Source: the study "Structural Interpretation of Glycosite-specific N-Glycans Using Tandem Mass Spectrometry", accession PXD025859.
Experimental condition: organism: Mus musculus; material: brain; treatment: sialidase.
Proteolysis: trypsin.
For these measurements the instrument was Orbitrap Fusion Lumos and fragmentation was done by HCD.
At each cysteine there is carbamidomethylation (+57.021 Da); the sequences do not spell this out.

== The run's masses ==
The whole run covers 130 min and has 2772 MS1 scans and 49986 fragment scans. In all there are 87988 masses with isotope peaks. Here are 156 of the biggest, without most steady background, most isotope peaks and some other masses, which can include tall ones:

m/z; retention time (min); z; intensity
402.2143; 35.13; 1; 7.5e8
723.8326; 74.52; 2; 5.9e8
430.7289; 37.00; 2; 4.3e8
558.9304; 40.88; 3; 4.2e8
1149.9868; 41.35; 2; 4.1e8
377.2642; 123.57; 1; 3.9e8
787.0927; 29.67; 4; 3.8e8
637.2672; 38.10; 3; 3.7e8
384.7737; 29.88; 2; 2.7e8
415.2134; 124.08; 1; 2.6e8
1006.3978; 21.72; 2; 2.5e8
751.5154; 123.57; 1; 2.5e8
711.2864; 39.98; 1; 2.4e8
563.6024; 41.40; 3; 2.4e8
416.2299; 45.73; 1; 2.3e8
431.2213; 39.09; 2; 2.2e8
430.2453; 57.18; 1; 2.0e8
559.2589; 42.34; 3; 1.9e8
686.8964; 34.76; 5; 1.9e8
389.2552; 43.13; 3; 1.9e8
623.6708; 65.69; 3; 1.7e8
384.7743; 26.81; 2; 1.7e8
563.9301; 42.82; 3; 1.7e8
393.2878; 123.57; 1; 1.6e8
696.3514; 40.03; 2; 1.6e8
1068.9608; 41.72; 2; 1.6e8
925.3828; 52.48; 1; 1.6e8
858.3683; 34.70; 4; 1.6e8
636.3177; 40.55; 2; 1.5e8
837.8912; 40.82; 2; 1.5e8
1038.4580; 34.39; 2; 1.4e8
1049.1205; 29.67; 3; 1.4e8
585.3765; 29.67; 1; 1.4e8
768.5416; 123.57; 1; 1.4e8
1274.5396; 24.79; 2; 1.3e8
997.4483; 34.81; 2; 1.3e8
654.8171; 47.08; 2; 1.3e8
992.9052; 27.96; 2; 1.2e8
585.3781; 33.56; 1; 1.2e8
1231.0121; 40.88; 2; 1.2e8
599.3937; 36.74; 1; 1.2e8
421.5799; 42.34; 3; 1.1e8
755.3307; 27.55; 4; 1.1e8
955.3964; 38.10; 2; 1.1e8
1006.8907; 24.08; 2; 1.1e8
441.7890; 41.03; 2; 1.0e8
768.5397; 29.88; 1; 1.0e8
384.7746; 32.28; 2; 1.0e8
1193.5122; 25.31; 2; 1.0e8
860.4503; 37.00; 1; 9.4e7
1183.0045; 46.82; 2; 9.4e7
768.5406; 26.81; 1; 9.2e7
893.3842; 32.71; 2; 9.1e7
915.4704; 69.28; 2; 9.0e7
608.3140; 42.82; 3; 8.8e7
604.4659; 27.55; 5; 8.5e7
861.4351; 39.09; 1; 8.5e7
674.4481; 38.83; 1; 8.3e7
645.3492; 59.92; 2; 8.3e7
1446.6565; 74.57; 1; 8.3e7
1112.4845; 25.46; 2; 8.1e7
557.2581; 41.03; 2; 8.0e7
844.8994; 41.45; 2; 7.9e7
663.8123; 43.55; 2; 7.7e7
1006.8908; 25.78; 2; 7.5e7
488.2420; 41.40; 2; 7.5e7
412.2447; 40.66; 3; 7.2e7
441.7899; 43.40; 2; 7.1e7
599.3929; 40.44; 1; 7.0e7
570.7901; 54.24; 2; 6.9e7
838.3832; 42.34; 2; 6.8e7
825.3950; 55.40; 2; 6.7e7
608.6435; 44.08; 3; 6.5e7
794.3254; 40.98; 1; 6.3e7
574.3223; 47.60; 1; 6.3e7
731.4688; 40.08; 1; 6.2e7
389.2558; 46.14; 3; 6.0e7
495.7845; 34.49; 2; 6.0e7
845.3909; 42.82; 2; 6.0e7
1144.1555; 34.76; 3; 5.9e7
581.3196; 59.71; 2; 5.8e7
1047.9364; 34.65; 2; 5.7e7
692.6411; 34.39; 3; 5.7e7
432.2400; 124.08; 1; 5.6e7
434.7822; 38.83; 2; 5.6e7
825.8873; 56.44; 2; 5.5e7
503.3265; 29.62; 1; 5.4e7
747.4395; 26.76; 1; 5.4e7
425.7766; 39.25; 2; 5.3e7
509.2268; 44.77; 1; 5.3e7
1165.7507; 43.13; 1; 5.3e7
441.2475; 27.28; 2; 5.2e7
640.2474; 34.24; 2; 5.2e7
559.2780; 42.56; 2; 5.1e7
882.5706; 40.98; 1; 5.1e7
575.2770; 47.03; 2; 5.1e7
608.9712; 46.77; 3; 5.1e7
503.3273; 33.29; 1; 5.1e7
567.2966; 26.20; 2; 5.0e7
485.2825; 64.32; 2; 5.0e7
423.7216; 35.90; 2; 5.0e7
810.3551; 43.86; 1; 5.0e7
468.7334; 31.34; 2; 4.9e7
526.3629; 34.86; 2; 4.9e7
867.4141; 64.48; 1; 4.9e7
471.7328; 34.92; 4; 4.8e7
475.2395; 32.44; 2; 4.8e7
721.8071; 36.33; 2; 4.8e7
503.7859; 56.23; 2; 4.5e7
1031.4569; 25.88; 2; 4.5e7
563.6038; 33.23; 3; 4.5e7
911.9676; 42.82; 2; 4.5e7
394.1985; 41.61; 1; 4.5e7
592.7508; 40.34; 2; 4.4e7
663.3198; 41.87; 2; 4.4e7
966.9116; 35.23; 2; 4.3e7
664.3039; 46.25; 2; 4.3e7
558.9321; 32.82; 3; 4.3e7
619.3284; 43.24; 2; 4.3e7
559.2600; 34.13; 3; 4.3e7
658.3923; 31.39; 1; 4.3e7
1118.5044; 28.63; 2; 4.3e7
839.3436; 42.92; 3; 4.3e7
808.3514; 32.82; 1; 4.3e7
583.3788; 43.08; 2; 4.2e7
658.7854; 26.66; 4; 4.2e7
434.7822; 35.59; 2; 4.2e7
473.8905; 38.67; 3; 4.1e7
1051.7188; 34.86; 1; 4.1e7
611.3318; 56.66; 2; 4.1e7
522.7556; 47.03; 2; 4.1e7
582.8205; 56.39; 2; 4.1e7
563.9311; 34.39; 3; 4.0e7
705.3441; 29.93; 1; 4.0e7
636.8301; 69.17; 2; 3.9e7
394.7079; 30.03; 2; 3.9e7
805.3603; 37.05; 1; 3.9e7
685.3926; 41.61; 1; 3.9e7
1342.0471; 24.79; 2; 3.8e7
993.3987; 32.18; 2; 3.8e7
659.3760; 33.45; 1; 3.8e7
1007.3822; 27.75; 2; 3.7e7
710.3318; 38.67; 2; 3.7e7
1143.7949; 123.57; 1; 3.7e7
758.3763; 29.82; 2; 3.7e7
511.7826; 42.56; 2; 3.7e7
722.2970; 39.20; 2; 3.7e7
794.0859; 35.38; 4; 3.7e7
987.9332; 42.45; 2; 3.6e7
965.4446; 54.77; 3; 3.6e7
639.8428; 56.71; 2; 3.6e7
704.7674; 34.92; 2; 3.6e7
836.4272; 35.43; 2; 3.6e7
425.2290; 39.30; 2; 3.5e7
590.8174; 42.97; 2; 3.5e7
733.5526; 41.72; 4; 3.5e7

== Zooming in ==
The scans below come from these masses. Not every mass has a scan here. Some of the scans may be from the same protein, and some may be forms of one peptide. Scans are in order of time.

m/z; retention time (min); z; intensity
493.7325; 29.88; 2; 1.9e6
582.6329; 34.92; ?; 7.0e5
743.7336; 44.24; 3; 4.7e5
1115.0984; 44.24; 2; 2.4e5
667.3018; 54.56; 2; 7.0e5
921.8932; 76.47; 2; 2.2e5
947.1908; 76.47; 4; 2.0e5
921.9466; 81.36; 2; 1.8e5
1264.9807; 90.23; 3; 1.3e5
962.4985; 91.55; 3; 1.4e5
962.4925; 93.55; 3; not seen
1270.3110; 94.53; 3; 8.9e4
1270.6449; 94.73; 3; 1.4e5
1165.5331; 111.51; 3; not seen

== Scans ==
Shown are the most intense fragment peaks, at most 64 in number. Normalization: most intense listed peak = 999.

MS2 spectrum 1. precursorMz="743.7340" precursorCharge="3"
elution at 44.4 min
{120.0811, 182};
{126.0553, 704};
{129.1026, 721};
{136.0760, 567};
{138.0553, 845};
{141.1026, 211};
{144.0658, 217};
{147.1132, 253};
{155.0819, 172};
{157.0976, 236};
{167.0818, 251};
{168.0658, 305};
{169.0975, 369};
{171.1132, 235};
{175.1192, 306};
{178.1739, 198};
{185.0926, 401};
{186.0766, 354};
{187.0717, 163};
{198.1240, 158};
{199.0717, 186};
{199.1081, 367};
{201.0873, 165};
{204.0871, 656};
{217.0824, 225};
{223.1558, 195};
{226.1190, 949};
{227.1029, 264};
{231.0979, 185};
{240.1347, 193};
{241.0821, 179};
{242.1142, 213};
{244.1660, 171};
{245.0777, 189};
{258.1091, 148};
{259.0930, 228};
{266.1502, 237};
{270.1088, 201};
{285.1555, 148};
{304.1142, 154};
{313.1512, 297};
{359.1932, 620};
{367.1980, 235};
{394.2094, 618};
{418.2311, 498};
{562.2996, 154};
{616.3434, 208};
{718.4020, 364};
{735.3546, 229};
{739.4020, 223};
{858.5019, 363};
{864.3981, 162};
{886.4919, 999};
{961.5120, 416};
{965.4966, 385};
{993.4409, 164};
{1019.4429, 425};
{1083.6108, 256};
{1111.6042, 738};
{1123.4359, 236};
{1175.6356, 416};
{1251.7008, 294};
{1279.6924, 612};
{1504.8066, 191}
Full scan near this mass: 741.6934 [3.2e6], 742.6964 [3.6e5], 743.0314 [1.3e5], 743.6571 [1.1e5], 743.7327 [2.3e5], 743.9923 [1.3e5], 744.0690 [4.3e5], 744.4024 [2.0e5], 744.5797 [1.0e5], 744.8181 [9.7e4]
Annotation:
| m/z | ion |
|---|---|
| 359.1932 | y4 |
| 718.4020 | b7 |
| 886.4919 | b9 +PA |
| 1111.6042 | b11 +PQ |
| 1279.6924 | b13 +PA |
| 1504.8066 | b15 +PQ |
| 157.0976 | y2-18 |
| 858.5019 | a9 |
| 1083.6108 | a11 |
| 1251.7008 | a13 |
Top candidate: RPPPAQAPAPQPAPQPAPTPSVG, probability 90%

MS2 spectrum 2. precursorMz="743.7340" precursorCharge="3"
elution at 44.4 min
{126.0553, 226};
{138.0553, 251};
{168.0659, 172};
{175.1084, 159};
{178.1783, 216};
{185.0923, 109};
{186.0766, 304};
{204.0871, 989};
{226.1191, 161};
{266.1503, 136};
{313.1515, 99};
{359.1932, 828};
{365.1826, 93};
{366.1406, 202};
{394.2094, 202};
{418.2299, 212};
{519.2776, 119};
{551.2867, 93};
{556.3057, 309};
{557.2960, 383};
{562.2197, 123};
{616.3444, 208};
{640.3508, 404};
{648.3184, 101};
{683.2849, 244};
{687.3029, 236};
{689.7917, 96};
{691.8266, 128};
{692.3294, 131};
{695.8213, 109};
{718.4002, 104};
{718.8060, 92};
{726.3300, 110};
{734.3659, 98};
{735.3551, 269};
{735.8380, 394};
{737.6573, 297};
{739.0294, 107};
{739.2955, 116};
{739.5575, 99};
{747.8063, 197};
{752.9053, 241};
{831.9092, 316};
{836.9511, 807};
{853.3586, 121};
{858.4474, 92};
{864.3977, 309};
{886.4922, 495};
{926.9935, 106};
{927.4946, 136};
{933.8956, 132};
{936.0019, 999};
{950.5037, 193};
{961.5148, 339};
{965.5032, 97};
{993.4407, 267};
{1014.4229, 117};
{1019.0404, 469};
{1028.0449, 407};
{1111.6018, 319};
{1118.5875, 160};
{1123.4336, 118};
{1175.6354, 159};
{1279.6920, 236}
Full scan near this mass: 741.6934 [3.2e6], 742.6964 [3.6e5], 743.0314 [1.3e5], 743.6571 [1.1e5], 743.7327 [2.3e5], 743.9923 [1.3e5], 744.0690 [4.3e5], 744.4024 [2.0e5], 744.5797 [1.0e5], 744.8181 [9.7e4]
Same precursor as scan 1 and at about the same time. Recurring here: that scan's b7, b9, b11, b13 and y4.
Annotation:
| m/z | ion |
|---|---|
| 175.1084 | y2 +VG |
| 359.1932 | y4 +PS |
| 557.2960 | y6 +PT |
| 950.5037 | y10 |
| 1118.5875 | y12 +PA |
| 718.4002 | b7 |
| 886.4922 | b9 +PA |
| 1111.6018 | b11 +PQ |
| 556.3057 | b11^2 |
| 1279.6920 | b13 +PA |
| 640.3508 | b13^2 |
| 752.9053 | b15^2 +PQ |
| 836.9511 | b17^2 +PA |
| 936.0019 | b19^2 +PT |
| 1028.0449 | b21^2 +PS |
| 926.9935 | b19-18^2 |
| 927.4946 | b19-17^2 |
| 1019.0404 | b21-18^2 |
| 185.0923 | int PS |
| 226.1191 | int PQ |
| 266.1503 | int PPA |
| 394.2094 | int PPAQ |
| 551.2867 | int PAPTPS |
Top candidate: RPPPAQAPAPQPAPQPAPTPSVG, probability 90%

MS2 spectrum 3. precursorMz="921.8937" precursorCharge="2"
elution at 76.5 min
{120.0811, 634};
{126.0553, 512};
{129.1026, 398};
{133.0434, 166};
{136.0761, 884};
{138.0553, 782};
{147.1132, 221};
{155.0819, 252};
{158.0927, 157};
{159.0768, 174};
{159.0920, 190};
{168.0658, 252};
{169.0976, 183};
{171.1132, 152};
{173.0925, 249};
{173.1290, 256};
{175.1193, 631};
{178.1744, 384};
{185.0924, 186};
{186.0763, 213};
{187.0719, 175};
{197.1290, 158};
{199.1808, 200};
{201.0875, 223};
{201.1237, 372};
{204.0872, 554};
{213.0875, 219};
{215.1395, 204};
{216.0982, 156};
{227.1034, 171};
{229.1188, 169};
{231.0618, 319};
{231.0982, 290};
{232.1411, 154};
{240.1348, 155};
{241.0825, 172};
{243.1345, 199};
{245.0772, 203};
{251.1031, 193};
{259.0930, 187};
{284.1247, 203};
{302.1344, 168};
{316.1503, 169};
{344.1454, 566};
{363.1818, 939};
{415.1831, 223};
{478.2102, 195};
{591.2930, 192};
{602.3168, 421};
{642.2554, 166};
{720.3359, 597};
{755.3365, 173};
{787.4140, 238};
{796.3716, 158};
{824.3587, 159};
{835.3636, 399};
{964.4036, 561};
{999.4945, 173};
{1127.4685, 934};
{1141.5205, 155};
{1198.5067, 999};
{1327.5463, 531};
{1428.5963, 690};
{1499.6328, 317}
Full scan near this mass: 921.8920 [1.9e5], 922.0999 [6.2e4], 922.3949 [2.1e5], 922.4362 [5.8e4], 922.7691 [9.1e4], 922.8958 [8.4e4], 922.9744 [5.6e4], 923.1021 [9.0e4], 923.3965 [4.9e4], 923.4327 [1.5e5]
Annotation:
| m/z | ion |
|---|---|
| 175.1193 | y1 +R |
| 232.1411 | y2 +G |
| 363.1818 | y3 +M |
| 478.2102 | y4 +D |
| 591.2930 | y5 +L |
| 720.3359 | y6 +E |
| 835.3636 | y7 +D |
| 964.4036 | y8 +E |
| 1127.4685 | y9 +Y |
| 1198.5067 | y10 +A |
| 1327.5463 | y11 +E |
| 1428.5963 | y12 +T |
| 1499.6328 | y13 +A |
| 231.0618 | b2 +DD |
| 344.1454 | b3 +I |
| 415.1831 | b4 +A |
| 158.0927 | y1-17 |
| 316.1503 | a3 |
| 155.0819 | int AT-18 |
| 173.0925 | int AT |
| 201.0875 | int EA |
| 201.1237 | int DI-28 |
| 213.0875 | int TE-18 |
| 215.1395 | int EL-28 |
| 229.1188 | int DI |
| 231.0982 | int TE |
| 243.1345 | int EL |
| 245.0772 | int ED |
| 284.1247 | int ATE-18 |
| 302.1344 | int ATE |
| 136.0761 | Y immonium |
Top candidate: DDIATEAYEDELDMGR, probability 99%

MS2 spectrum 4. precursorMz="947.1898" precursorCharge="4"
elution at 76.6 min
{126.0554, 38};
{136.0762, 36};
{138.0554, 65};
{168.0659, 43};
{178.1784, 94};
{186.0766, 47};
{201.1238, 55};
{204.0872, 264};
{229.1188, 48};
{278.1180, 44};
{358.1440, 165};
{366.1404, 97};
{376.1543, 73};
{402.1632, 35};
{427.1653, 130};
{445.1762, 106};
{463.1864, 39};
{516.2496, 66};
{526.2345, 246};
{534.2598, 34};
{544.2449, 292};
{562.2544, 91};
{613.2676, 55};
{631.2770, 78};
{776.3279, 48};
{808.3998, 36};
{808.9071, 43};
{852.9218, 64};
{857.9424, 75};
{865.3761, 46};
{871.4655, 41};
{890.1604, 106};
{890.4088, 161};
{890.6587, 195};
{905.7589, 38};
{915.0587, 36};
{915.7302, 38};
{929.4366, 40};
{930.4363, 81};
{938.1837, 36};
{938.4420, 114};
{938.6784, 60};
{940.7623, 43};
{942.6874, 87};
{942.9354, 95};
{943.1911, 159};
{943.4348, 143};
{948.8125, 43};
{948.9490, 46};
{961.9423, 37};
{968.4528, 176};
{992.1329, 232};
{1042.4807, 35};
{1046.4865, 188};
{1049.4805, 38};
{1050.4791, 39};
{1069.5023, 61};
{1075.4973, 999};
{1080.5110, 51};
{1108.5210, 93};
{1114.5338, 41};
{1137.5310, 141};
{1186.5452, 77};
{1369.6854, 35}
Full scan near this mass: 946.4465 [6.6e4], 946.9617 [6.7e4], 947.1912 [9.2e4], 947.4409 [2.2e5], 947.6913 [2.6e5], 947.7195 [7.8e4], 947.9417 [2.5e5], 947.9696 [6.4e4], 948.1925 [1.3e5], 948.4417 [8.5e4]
Annotation:
| m/z | ion |
|---|---|
| 852.9218 | y14^2 |
| 905.7589 | y22^3 |
| 968.4528 | y24^3 +ST |
| 992.1329 | y25^3 +A |
| 1046.4865 | y26^3 +Y |
| 1075.4973 | y27^3 +S |
| 1108.5210 | y28^3 +V |
| 1137.5310 | y29^3 +S |
| 1186.5452 | y30^3 +M[Oxidation] |
| 890.1604 | y30^4 |
| 229.1188 | b2 +EV |
| 376.1543 | b3 +M[Oxidation] |
| 463.1864 | b4 +S |
| 562.2544 | b5 +V |
| 358.1440 | b3-18 |
| 445.1762 | b4-18 |
| 544.2449 | b5-18 |
| 631.2770 | b6-18 |
| 865.3761 | b8-18 |
| 201.1238 | a2 |
| 534.2598 | a5 |
| 942.6874 | precursor-18^4 |
| 942.9354 | precursor-17^4 |
| 136.0762 | Y immonium |
| 890.4088 | y30^4 M+1 |
| 890.6587 | y30^4 M+2 |
| 943.1911 | precursor-17^4 M+1 |
| 943.4348 | precursor-17^4 M+2 |
Top candidate: EVM[Oxidation]SVSYASTN[Deamidated]LEWLHGCPPPYHTFEEPTYVK, probability 25% / EVM[Oxidation]SVSYASTNLEWLHGCPPPYHTFEEPTYVK at M+1, probability 15%
The 1 Da shift has two readings: isotope or deamidation.

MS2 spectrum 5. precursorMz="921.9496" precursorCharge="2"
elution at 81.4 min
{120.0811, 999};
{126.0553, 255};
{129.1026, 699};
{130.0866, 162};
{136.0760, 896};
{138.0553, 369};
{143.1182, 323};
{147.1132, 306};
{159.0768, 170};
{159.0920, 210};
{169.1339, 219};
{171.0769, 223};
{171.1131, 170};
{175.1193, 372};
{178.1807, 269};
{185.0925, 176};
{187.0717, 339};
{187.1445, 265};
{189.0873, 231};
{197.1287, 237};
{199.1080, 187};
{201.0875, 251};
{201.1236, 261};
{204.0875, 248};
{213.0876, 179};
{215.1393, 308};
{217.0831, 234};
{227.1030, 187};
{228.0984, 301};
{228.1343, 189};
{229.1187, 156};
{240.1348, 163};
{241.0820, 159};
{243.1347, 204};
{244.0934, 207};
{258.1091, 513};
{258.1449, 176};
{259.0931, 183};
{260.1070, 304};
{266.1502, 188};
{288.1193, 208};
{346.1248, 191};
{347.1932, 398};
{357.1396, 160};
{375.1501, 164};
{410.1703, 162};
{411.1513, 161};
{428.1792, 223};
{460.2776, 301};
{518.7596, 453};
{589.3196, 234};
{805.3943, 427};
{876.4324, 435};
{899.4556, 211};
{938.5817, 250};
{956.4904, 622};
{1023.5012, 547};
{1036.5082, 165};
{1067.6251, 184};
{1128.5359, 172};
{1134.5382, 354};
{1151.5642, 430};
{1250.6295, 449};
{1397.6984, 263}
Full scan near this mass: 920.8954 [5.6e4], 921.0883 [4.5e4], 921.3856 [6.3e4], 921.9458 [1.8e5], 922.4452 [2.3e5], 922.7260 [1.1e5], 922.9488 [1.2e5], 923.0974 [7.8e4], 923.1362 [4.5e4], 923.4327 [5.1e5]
Annotation:
| m/z | ion |
|---|---|
| 147.1132 | y1 +K |
| 347.1932 | y3 +AE |
| 460.2776 | y4 +I |
| 589.3196 | y5 +E |
| 805.3943 | y7 +SQ[Deamidated] |
| 876.4324 | y8 +A |
| 1023.5012 | y9 +F |
| 1151.5642 | y10 +Q |
| 1250.6295 | y11 +V |
| 1397.6984 | y12 +F |
| 189.0873 | b2 +ST |
| 375.1501 | b4 +GE |
| 129.1026 | y1-18 |
| 130.0866 | y1-17 |
| 258.1449 | y2-18 |
| 1134.5382 | y10-17 |
| 171.0769 | b2-18 |
| 228.0984 | b3-18 |
| 357.1396 | b4-18 |
| 428.1792 | b5-18 |
| 258.1091 | int GEA |
| 288.1193 | int TGE |
| 346.1248 | int SQ[Deamidated]E |
| 120.0811 | F immonium |
Top candidate: STGEAFVQFASQ[Deamidated]EIAEK, probability 98%

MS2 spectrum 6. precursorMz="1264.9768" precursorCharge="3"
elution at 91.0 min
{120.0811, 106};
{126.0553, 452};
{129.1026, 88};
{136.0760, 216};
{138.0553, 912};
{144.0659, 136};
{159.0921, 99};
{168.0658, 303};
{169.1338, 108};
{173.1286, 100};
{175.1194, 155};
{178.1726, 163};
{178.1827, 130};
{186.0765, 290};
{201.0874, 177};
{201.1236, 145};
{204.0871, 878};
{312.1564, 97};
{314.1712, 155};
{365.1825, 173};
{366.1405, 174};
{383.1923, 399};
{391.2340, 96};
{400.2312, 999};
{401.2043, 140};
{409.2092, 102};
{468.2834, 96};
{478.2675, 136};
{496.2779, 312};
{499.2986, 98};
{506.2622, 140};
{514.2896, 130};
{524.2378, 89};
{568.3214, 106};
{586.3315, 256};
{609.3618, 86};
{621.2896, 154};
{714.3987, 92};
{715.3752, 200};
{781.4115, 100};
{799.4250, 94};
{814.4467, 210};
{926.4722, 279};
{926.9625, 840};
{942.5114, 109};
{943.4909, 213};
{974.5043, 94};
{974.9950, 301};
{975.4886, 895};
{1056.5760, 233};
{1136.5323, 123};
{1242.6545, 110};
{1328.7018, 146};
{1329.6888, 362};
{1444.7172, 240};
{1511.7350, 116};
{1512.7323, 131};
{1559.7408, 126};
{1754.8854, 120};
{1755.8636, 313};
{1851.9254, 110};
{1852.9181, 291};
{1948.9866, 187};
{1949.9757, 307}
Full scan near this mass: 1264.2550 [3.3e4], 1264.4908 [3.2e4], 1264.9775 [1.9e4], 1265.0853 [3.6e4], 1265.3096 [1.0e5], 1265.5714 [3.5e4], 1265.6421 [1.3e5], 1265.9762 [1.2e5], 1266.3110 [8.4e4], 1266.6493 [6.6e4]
Annotation:
| m/z | ion |
|---|---|
| 175.1194 | y1 +R |
| 400.2312 | y4 +PAG |
| 499.2986 | y5 +V |
| 586.3315 | y6 +S |
| 715.3752 | y7 +Q[Deamidated] |
| 814.4467 | y8 +V |
| 942.5114 | y9 +Q |
| 1328.7018 | y12 +SWL |
| 1754.8854 | y16 |
| 1851.9254 | y17 +P |
| 926.4722 | y17^2 |
| 1948.9866 | y18 +P |
| 974.9950 | y18^2 |
| 201.0874 | b2 +EA |
| 314.1712 | b3 +L |
| 401.2043 | b4 +S |
| 514.2896 | b5 +I |
| 799.4250 | b8 +IGD |
| 1329.6888 | b13 |
| 568.3214 | y6-18 |
| 383.1923 | b4-18 |
| 496.2779 | b5-18 |
| 609.3618 | b6-18 |
| 781.4115 | b8-18 |
| 312.1564 | int PVD |
| 391.2340 | int PPPV |
| 409.2092 | int PPVD |
| 506.2622 | int PPPVD |
| 524.2378 | int PPVDD |
| 621.2896 | int PPPVDD |
| 159.0921 | W immonium |
| 1949.9757 | y18 M+1 |
Top candidate: EALSIIGDINTTTVSTPMPPPVDDSWLQVQ[Deamidated]SVPAGR, probability 90%

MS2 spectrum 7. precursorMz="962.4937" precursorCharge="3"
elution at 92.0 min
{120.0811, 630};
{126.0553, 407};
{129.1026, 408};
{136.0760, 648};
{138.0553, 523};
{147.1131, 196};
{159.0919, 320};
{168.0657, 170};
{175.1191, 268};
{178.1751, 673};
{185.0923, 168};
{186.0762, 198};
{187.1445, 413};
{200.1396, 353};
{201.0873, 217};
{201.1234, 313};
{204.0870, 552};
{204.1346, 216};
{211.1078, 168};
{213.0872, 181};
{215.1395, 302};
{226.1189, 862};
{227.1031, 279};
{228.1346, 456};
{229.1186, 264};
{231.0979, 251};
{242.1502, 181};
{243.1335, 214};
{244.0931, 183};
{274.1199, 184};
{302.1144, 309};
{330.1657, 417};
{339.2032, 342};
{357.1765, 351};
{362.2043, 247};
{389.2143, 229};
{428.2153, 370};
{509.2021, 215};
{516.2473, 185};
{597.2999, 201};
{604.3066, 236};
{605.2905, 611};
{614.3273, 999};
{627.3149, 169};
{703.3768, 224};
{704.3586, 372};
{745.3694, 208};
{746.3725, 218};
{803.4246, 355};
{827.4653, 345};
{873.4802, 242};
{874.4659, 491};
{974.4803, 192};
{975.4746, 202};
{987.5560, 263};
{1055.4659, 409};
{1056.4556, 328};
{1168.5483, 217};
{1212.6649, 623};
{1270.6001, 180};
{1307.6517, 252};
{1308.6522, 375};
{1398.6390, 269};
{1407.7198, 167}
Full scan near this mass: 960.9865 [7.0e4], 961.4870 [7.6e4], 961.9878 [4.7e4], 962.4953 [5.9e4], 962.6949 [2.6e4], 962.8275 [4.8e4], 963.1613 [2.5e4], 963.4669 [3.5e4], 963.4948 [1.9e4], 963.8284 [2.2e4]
Annotation:
| m/z | ion |
|---|---|
| 147.1131 | y1 +K |
| 204.1346 | y2 +G |
| 362.2043 | y4 +SA |
| 605.2905 | y7 +GGQ[Deamidated] |
| 704.3586 | y8 +V |
| 803.4246 | y9 +V |
| 874.4659 | y10 +A |
| 987.5560 | y11 +I |
| 1212.6649 | y13 +PQ |
| 242.1502 | b2 +LQ |
| 357.1765 | b3 +D |
| 428.2153 | b4 +A |
| 129.1026 | y1-18 |
| 244.0931 | int GGQ[Deamidated] |
| 339.2032 | int LPQ |
| 120.0811 | F immonium |
Top candidate: LQDAFSAIGQ[Deamidated]NADLDLPQIAVVGGQ[Deamidated]SAGK, probability 45% / LQDAFSAIGQN[Deamidated]ADLDLPQIAVVGGQ[Deamidated]SAGK, probability 25% / LQDAFSAIGQNADLDLPQIAVVGGQ[Deamidated]SAGK at M+1, probability 10%

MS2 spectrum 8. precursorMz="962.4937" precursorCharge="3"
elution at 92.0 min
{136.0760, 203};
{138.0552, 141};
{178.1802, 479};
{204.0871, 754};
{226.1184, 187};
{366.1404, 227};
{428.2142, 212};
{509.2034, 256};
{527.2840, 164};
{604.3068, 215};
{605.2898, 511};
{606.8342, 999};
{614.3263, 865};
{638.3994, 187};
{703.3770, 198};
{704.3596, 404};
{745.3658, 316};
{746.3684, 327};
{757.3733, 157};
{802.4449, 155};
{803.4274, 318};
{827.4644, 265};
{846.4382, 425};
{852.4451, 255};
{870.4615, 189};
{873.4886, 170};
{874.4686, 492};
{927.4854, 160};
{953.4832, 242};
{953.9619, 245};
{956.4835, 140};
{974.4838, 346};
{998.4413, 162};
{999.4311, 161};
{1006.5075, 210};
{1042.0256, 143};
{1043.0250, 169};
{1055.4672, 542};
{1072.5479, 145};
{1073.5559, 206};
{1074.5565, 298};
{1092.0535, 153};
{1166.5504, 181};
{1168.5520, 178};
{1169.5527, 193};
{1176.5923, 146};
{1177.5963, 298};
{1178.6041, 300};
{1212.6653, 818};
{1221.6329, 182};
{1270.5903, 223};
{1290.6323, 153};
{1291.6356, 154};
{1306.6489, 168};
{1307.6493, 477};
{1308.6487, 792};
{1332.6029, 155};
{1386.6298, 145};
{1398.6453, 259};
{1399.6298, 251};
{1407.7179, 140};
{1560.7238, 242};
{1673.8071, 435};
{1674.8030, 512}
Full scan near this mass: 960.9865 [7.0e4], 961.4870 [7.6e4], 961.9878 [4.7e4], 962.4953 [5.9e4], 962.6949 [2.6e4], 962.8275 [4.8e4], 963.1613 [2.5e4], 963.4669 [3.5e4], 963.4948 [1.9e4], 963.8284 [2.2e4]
Annotation:
| m/z | ion |
|---|---|
| 605.2898 | y7 |
| 704.3596 | y8 +V |
| 803.4274 | y9 +V |
| 874.4686 | y10 +A |
| 1212.6653 | y13 +PQI |
| 606.8342 | y13^2 |
| 870.4615 | y18^2 |
| 927.4854 | y19^2 +N |
| 428.2142 | b4 |
| 846.4382 | b8 |
| 1332.6029 | b13 |
| 1560.7238 | b15 +LD |
| 1673.8071 | b16 +L |
| 956.4835 | precursor-18^3 |
| 1674.8030 | b16 M+1 |
Top candidate: LQDAFSAIGQ[Deamidated]NADLDLPQIAVVGGQ[Deamidated]SAGK, probability 70% / LQDAFSAIGQN[Deamidated]ADLDLPQIAVVGGQ[Deamidated]SAGK, probability 15%
The peaks do not settle the modification site.

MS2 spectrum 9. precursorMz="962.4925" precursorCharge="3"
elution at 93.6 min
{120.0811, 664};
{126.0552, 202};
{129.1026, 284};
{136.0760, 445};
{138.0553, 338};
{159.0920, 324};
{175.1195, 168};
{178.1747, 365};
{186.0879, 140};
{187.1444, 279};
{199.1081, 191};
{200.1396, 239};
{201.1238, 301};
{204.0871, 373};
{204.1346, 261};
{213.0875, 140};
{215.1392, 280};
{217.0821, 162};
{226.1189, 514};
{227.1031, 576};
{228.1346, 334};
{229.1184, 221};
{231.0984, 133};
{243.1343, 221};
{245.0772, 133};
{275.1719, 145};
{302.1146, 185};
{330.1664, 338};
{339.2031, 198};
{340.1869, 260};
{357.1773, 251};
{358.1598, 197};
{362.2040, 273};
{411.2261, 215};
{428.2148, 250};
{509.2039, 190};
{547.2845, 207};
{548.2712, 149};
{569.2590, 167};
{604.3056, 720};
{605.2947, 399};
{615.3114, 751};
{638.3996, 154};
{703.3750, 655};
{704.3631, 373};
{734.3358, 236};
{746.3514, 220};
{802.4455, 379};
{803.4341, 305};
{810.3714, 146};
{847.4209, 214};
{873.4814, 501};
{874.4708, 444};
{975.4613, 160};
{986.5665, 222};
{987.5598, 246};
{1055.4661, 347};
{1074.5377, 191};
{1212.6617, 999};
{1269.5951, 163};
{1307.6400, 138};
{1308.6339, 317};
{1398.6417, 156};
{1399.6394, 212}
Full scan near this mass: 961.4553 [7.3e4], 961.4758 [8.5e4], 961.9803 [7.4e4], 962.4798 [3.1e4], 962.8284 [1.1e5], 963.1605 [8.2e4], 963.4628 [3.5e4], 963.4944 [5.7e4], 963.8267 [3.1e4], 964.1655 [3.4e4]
Annotation:
| m/z | ion |
|---|---|
| 204.1346 | y2 +GK |
| 275.1719 | y3 +A |
| 362.2040 | y4 +S |
| 547.2845 | y6 +GQ |
| 604.3056 | y7 +G |
| 703.3750 | y8 +V |
| 802.4455 | y9 +V |
| 873.4814 | y10 +A |
| 986.5665 | y11 +I |
| 1212.6617 | y13 +PQ[Deamidated] |
| 243.1343 | b2 +LQ[Deamidated] |
| 358.1598 | b3 +D |
| 734.3358 | b7 |
| 847.4209 | b8 +I |
| 129.1026 | y1-18 |
| 215.1392 | a2 |
| 330.1664 | a3 |
| 340.1869 | int LPQ[Deamidated] |
| 411.2261 | int PQ[Deamidated]IA |
| 120.0811 | F immonium |
Top candidate: LQ[Deamidated]DAFSAIGQNADLDLPQ[Deamidated]IAVVGGQSAGK, probability 90%

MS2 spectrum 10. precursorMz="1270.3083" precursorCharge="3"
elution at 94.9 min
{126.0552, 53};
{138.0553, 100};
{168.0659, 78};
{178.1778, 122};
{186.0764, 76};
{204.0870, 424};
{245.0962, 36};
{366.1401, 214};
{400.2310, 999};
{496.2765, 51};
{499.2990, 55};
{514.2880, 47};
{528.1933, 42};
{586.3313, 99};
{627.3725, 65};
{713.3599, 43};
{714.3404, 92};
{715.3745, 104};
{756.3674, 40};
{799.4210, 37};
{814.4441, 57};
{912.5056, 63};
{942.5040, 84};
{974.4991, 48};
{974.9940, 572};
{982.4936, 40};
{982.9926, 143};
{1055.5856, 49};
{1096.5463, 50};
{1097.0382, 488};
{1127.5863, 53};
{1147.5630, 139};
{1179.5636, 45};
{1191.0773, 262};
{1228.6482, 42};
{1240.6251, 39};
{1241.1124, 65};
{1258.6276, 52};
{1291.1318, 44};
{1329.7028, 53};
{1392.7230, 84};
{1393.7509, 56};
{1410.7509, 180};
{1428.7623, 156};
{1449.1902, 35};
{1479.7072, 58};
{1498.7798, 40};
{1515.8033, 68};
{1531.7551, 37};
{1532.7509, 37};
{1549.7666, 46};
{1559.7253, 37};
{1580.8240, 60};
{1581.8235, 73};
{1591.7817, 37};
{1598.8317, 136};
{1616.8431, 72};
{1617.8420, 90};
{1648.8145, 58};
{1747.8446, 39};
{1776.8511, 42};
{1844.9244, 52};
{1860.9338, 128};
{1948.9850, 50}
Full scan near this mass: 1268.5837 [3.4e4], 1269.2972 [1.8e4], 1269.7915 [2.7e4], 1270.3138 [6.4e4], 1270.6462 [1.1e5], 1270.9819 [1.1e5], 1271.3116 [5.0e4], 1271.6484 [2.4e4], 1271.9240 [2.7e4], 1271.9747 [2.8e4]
Against scan 6, this peptide measures about 15.99 Da heavier. The peaks in common include scan 6's y4, y5, y6, y7, y8, y9, y18 and y18^2.
Annotation:
| m/z | ion |
|---|---|
| 400.2310 | y4 |
| 499.2990 | y5 +V |
| 586.3313 | y6 +S |
| 715.3745 | y7 +Q[Deamidated] |
| 814.4441 | y8 +V |
| 942.5040 | y9 +Q |
| 1055.5856 | y10 +L |
| 1948.9850 | y18 |
| 974.9940 | y18^2 |
| 1097.0382 | y20^2 +PM[Oxidation] |
| 1147.5630 | y21^2 +T |
| 1191.0773 | y22^2 +S |
| 1291.1318 | y24^2 +TV |
| 1591.7817 | y30^2 |
| 514.2880 | b5 |
| 627.3725 | b6 +I |
| 799.4210 | b8 +GD |
| 912.5056 | b9 +I |
| 1127.5863 | b11 +NT |
| 1228.6482 | b12 +T |
| 1329.7028 | b13 +T |
| 1428.7623 | b14 +V |
| 1515.8033 | b15 +S |
| 1616.8431 | b16 +T |
| 1860.9338 | b18 +PM[Oxidation] |
| 713.3599 | y13-18^2 |
| 496.2765 | b5-18 |
| 1410.7509 | b14-18 |
| 1498.7798 | b15-17 |
| 1598.8317 | b16-18 |
| 245.0962 | int PM[Oxidation] |
| 1617.8420 | b16 M+1 |
Top candidate: EALSIIGDINTTTVSTPM[Oxidation]PPPVDDSWLQVQ[Deamidated]SVPAGR, probability 98%

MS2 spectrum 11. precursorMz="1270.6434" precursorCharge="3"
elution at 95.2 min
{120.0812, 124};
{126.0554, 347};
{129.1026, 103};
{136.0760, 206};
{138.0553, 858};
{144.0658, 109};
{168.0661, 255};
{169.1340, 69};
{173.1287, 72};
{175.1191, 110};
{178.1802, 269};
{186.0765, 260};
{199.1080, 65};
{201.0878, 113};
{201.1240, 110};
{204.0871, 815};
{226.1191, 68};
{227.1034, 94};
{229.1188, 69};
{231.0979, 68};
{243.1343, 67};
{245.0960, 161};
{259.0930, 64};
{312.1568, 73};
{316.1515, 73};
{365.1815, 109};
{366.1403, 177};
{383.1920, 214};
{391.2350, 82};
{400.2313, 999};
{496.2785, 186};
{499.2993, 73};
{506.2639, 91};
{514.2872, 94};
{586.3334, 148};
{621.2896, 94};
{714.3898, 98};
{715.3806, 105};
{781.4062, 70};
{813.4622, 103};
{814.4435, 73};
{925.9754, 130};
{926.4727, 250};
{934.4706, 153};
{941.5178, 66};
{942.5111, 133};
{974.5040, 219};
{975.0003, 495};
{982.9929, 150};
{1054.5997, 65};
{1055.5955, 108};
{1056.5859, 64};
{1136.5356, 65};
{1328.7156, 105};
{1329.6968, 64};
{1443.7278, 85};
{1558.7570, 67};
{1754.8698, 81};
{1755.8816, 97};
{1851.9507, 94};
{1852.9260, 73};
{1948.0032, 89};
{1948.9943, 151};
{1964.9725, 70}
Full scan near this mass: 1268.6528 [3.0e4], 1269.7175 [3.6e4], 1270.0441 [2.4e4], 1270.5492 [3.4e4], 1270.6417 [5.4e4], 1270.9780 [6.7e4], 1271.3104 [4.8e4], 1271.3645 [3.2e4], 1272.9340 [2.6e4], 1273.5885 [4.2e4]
Annotation:
| m/z | ion |
|---|---|
| 175.1191 | y1 +R |
| 400.2313 | y4 +PAG |
| 499.2993 | y5 +V |
| 586.3334 | y6 +S |
| 714.3898 | y7 +Q |
| 813.4622 | y8 +V |
| 942.5111 | y9 +Q[Deamidated] |
| 1055.5955 | y10 +L |
| 1328.7156 | y12 +SW |
| 1443.7278 | y13 +D |
| 1558.7570 | y14 +D |
| 1754.8698 | y16 +PV |
| 1851.9507 | y17 +P |
| 926.4727 | y17^2 |
| 1948.9943 | y18 +P |
| 975.0003 | y18^2 |
| 201.0878 | b2 +EA |
| 514.2872 | b5 +LSI |
| 1329.6968 | b13 |
| 383.1920 | b4-18 |
| 496.2785 | b5-18 |
| 781.4062 | b8-18 |
| 226.1191 | int PAG |
| 312.1568 | int PVD |
| 391.2350 | int PPPV |
| 506.2639 | int PPPVD |
| 621.2896 | int PPPVDD |
| 1755.8816 | y16 M+1 |
Top candidate: EALSIIGDINTTTVSTPM[Oxidation]PPPVDDSWLQ[Deamidated]VQSVPAGR at M+1, probability 85%

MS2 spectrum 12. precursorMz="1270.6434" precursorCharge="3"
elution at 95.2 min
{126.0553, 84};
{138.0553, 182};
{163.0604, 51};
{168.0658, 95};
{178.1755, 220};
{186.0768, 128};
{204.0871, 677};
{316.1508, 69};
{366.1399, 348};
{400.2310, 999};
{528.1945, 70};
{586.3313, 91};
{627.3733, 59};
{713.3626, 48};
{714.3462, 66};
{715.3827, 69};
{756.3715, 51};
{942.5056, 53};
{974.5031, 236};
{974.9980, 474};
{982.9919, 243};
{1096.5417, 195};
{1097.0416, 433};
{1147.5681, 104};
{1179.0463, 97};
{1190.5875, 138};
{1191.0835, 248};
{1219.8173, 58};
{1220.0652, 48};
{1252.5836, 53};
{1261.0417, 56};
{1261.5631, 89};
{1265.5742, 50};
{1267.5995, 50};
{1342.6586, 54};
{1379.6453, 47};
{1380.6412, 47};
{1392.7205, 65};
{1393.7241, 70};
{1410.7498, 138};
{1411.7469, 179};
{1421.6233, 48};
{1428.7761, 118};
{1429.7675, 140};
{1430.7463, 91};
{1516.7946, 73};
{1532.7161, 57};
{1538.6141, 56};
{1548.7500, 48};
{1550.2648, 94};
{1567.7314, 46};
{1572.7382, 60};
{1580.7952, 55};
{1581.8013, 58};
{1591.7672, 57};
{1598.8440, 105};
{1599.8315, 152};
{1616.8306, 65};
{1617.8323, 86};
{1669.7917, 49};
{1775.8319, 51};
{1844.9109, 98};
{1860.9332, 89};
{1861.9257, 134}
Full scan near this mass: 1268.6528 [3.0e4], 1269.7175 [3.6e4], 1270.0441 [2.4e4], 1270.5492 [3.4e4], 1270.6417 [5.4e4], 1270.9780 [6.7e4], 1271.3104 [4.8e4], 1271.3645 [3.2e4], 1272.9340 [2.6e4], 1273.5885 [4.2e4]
Annotation:
| m/z | ion |
|---|---|
| 400.2310 | y4 |
| 586.3313 | y6 +SV |
| 715.3827 | y7 +Q[Deamidated] |
| 942.5056 | y9 +QV |
| 974.9980 | y18^2 |
| 1097.0416 | y20^2 +PM[Oxidation] |
| 1147.5681 | y21^2 +T |
| 1191.0835 | y22^2 +S |
| 1591.7672 | y30^2 |
| 627.3733 | b6 |
| 1428.7761 | b14 |
| 1616.8306 | b16 +ST |
| 1860.9332 | b18 +PM[Oxidation] |
| 713.3626 | y13-18^2 |
| 1410.7498 | b14-18 |
| 1411.7469 | b14-17 |
| 1598.8440 | b16-18 |
| 1599.8315 | b16-17 |
| 316.1508 | int VQ[Deamidated]S |
| 1429.7675 | b14 M+1 |
| 1617.8323 | b16 M+1 |
| 1861.9257 | b18 M+1 |
Top candidate: EALSIIGDINTTTVSTPM[Oxidation]PPPVDDSWLQVQ[Deamidated]SVPAGR at M+1, probability 80% / EALSIIGDIN[Deamidated]TTTVSTPM[Oxidation]PPPVDDSWLQVQ[Deamidated]SVPAGR, probability 5%
The 1 Da shift has two readings: isotope or deamidation.

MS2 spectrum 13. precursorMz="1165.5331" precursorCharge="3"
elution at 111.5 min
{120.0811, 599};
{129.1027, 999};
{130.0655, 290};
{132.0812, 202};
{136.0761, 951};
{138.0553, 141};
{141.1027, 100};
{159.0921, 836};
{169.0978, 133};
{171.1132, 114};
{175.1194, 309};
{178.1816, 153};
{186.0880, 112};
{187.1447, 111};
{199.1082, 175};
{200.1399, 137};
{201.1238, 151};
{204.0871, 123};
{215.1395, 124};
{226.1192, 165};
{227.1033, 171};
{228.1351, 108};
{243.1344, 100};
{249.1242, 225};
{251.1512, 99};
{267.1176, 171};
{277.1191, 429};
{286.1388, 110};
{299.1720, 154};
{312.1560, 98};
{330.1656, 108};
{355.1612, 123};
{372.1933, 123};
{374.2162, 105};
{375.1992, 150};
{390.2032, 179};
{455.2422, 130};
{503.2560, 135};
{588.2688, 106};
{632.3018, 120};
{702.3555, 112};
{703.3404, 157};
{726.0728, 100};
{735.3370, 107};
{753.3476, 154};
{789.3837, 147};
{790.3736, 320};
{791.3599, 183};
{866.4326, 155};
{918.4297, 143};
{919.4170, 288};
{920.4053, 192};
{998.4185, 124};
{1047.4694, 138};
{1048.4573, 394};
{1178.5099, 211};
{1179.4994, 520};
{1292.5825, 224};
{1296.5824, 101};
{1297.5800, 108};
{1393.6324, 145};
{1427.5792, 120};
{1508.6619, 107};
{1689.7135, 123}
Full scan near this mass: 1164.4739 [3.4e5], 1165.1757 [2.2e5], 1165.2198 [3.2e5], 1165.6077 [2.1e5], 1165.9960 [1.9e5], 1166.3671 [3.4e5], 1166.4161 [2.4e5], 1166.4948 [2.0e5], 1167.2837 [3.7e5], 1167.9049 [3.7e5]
Annotation:
| m/z | ion |
|---|---|
| 175.1194 | y1 +R |
| 375.1992 | y3 +AQ[Deamidated] |
| 503.2560 | y4 +Q |
| 632.3018 | y5 +E |
| 703.3404 | y6 +A |
| 790.3736 | y7 +S |
| 919.4170 | y8 +E |
| 1048.4573 | y9 +E |
| 1179.4994 | y10 +M |
| 1292.5825 | y11 +L |
| 1393.6324 | y12 +T |
| 277.1191 | b2 +EF |
| 390.2032 | b3 +I |
| 753.3476 | b6 +FSE |
| 866.4326 | b7 +L |
| 372.1933 | b3-18 |
| 735.3370 | b6-18 |
| 249.1242 | a2 |
| 186.0880 | int AN |
| 187.1447 | int TL-28 |
| 200.1399 | int NL-28 |
| 215.1395 | int TL |
| 228.1351 | int NL |
| 243.1344 | int EL |
| 299.1720 | int LAN |
| 312.1560 | int SEL-18 |
| 330.1656 | int SEL |
| 120.0811 | F immonium |
| 136.0761 | Y immonium |
Top candidate: EFIFSELLANLYSCGDQNTLMEESAEQAQ[Deamidated]R, probability 50% / EFIFSELLANLYSCGDQNTLMEESAEQ[Deamidated]AQR, probability 45%
The peaks do not settle the modification site.

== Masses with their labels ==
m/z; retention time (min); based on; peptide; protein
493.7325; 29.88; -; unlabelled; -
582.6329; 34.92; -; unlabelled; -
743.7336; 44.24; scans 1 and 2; RPPPAQAPAPQPAPQPAPTPSVG; Syn2
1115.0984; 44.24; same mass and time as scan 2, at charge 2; RPPPAQAPAPQPAPQPAPTPSVG; Syn2
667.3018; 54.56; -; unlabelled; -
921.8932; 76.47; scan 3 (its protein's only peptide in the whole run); DDIATEAYEDELDMGR; Gpr158 (rests on one peptide)
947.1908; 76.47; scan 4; EVM[Oxidation]SVSYASTN[Deamidated]LEWLHGCPPPYHTFEEPTYVK (only a guess); Mtco1, if the peptide is right
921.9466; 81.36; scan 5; STGEAFVQFASQ[Deamidated]EIAEK; Hnrnph2 (or a close relative)
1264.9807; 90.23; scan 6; EALSIIGDINTTTVSTPMPPPVDDSWLQVQ[Deamidated]SVPAGR; Dnm1
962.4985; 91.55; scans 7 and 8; LQDAFSAIGQ[Deamidated]NADLDLPQIAVVGGQ[Deamidated]SAGK (site uncertain); Dnm1
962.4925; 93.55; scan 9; LQ[Deamidated]DAFSAIGQNADLDLPQ[Deamidated]IAVVGGQSAGK; Dnm1
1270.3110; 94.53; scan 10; EALSIIGDINTTTVSTPM[Oxidation]PPPVDDSWLQVQ[Deamidated]SVPAGR; Dnm1
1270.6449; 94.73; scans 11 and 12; EALSIIGDINTTTVSTPM[Oxidation]PPPVDDSWLQ[Deamidated]VQSVPAGR at M+1; Dnm1
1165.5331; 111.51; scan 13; EFIFSELLANLYSCGDQNTLMEESAEQAQ[Deamidated]R (site uncertain); Dnm1

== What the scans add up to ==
- Scans 6, 8, 9, 10, 11, 12 and 13: 3 peptides of Dynamin-1 (Dnm1, P39053). These scans cover residues 16-44, 695-724 and 737-772 of its 867 residues. Scan 7 may belong here too.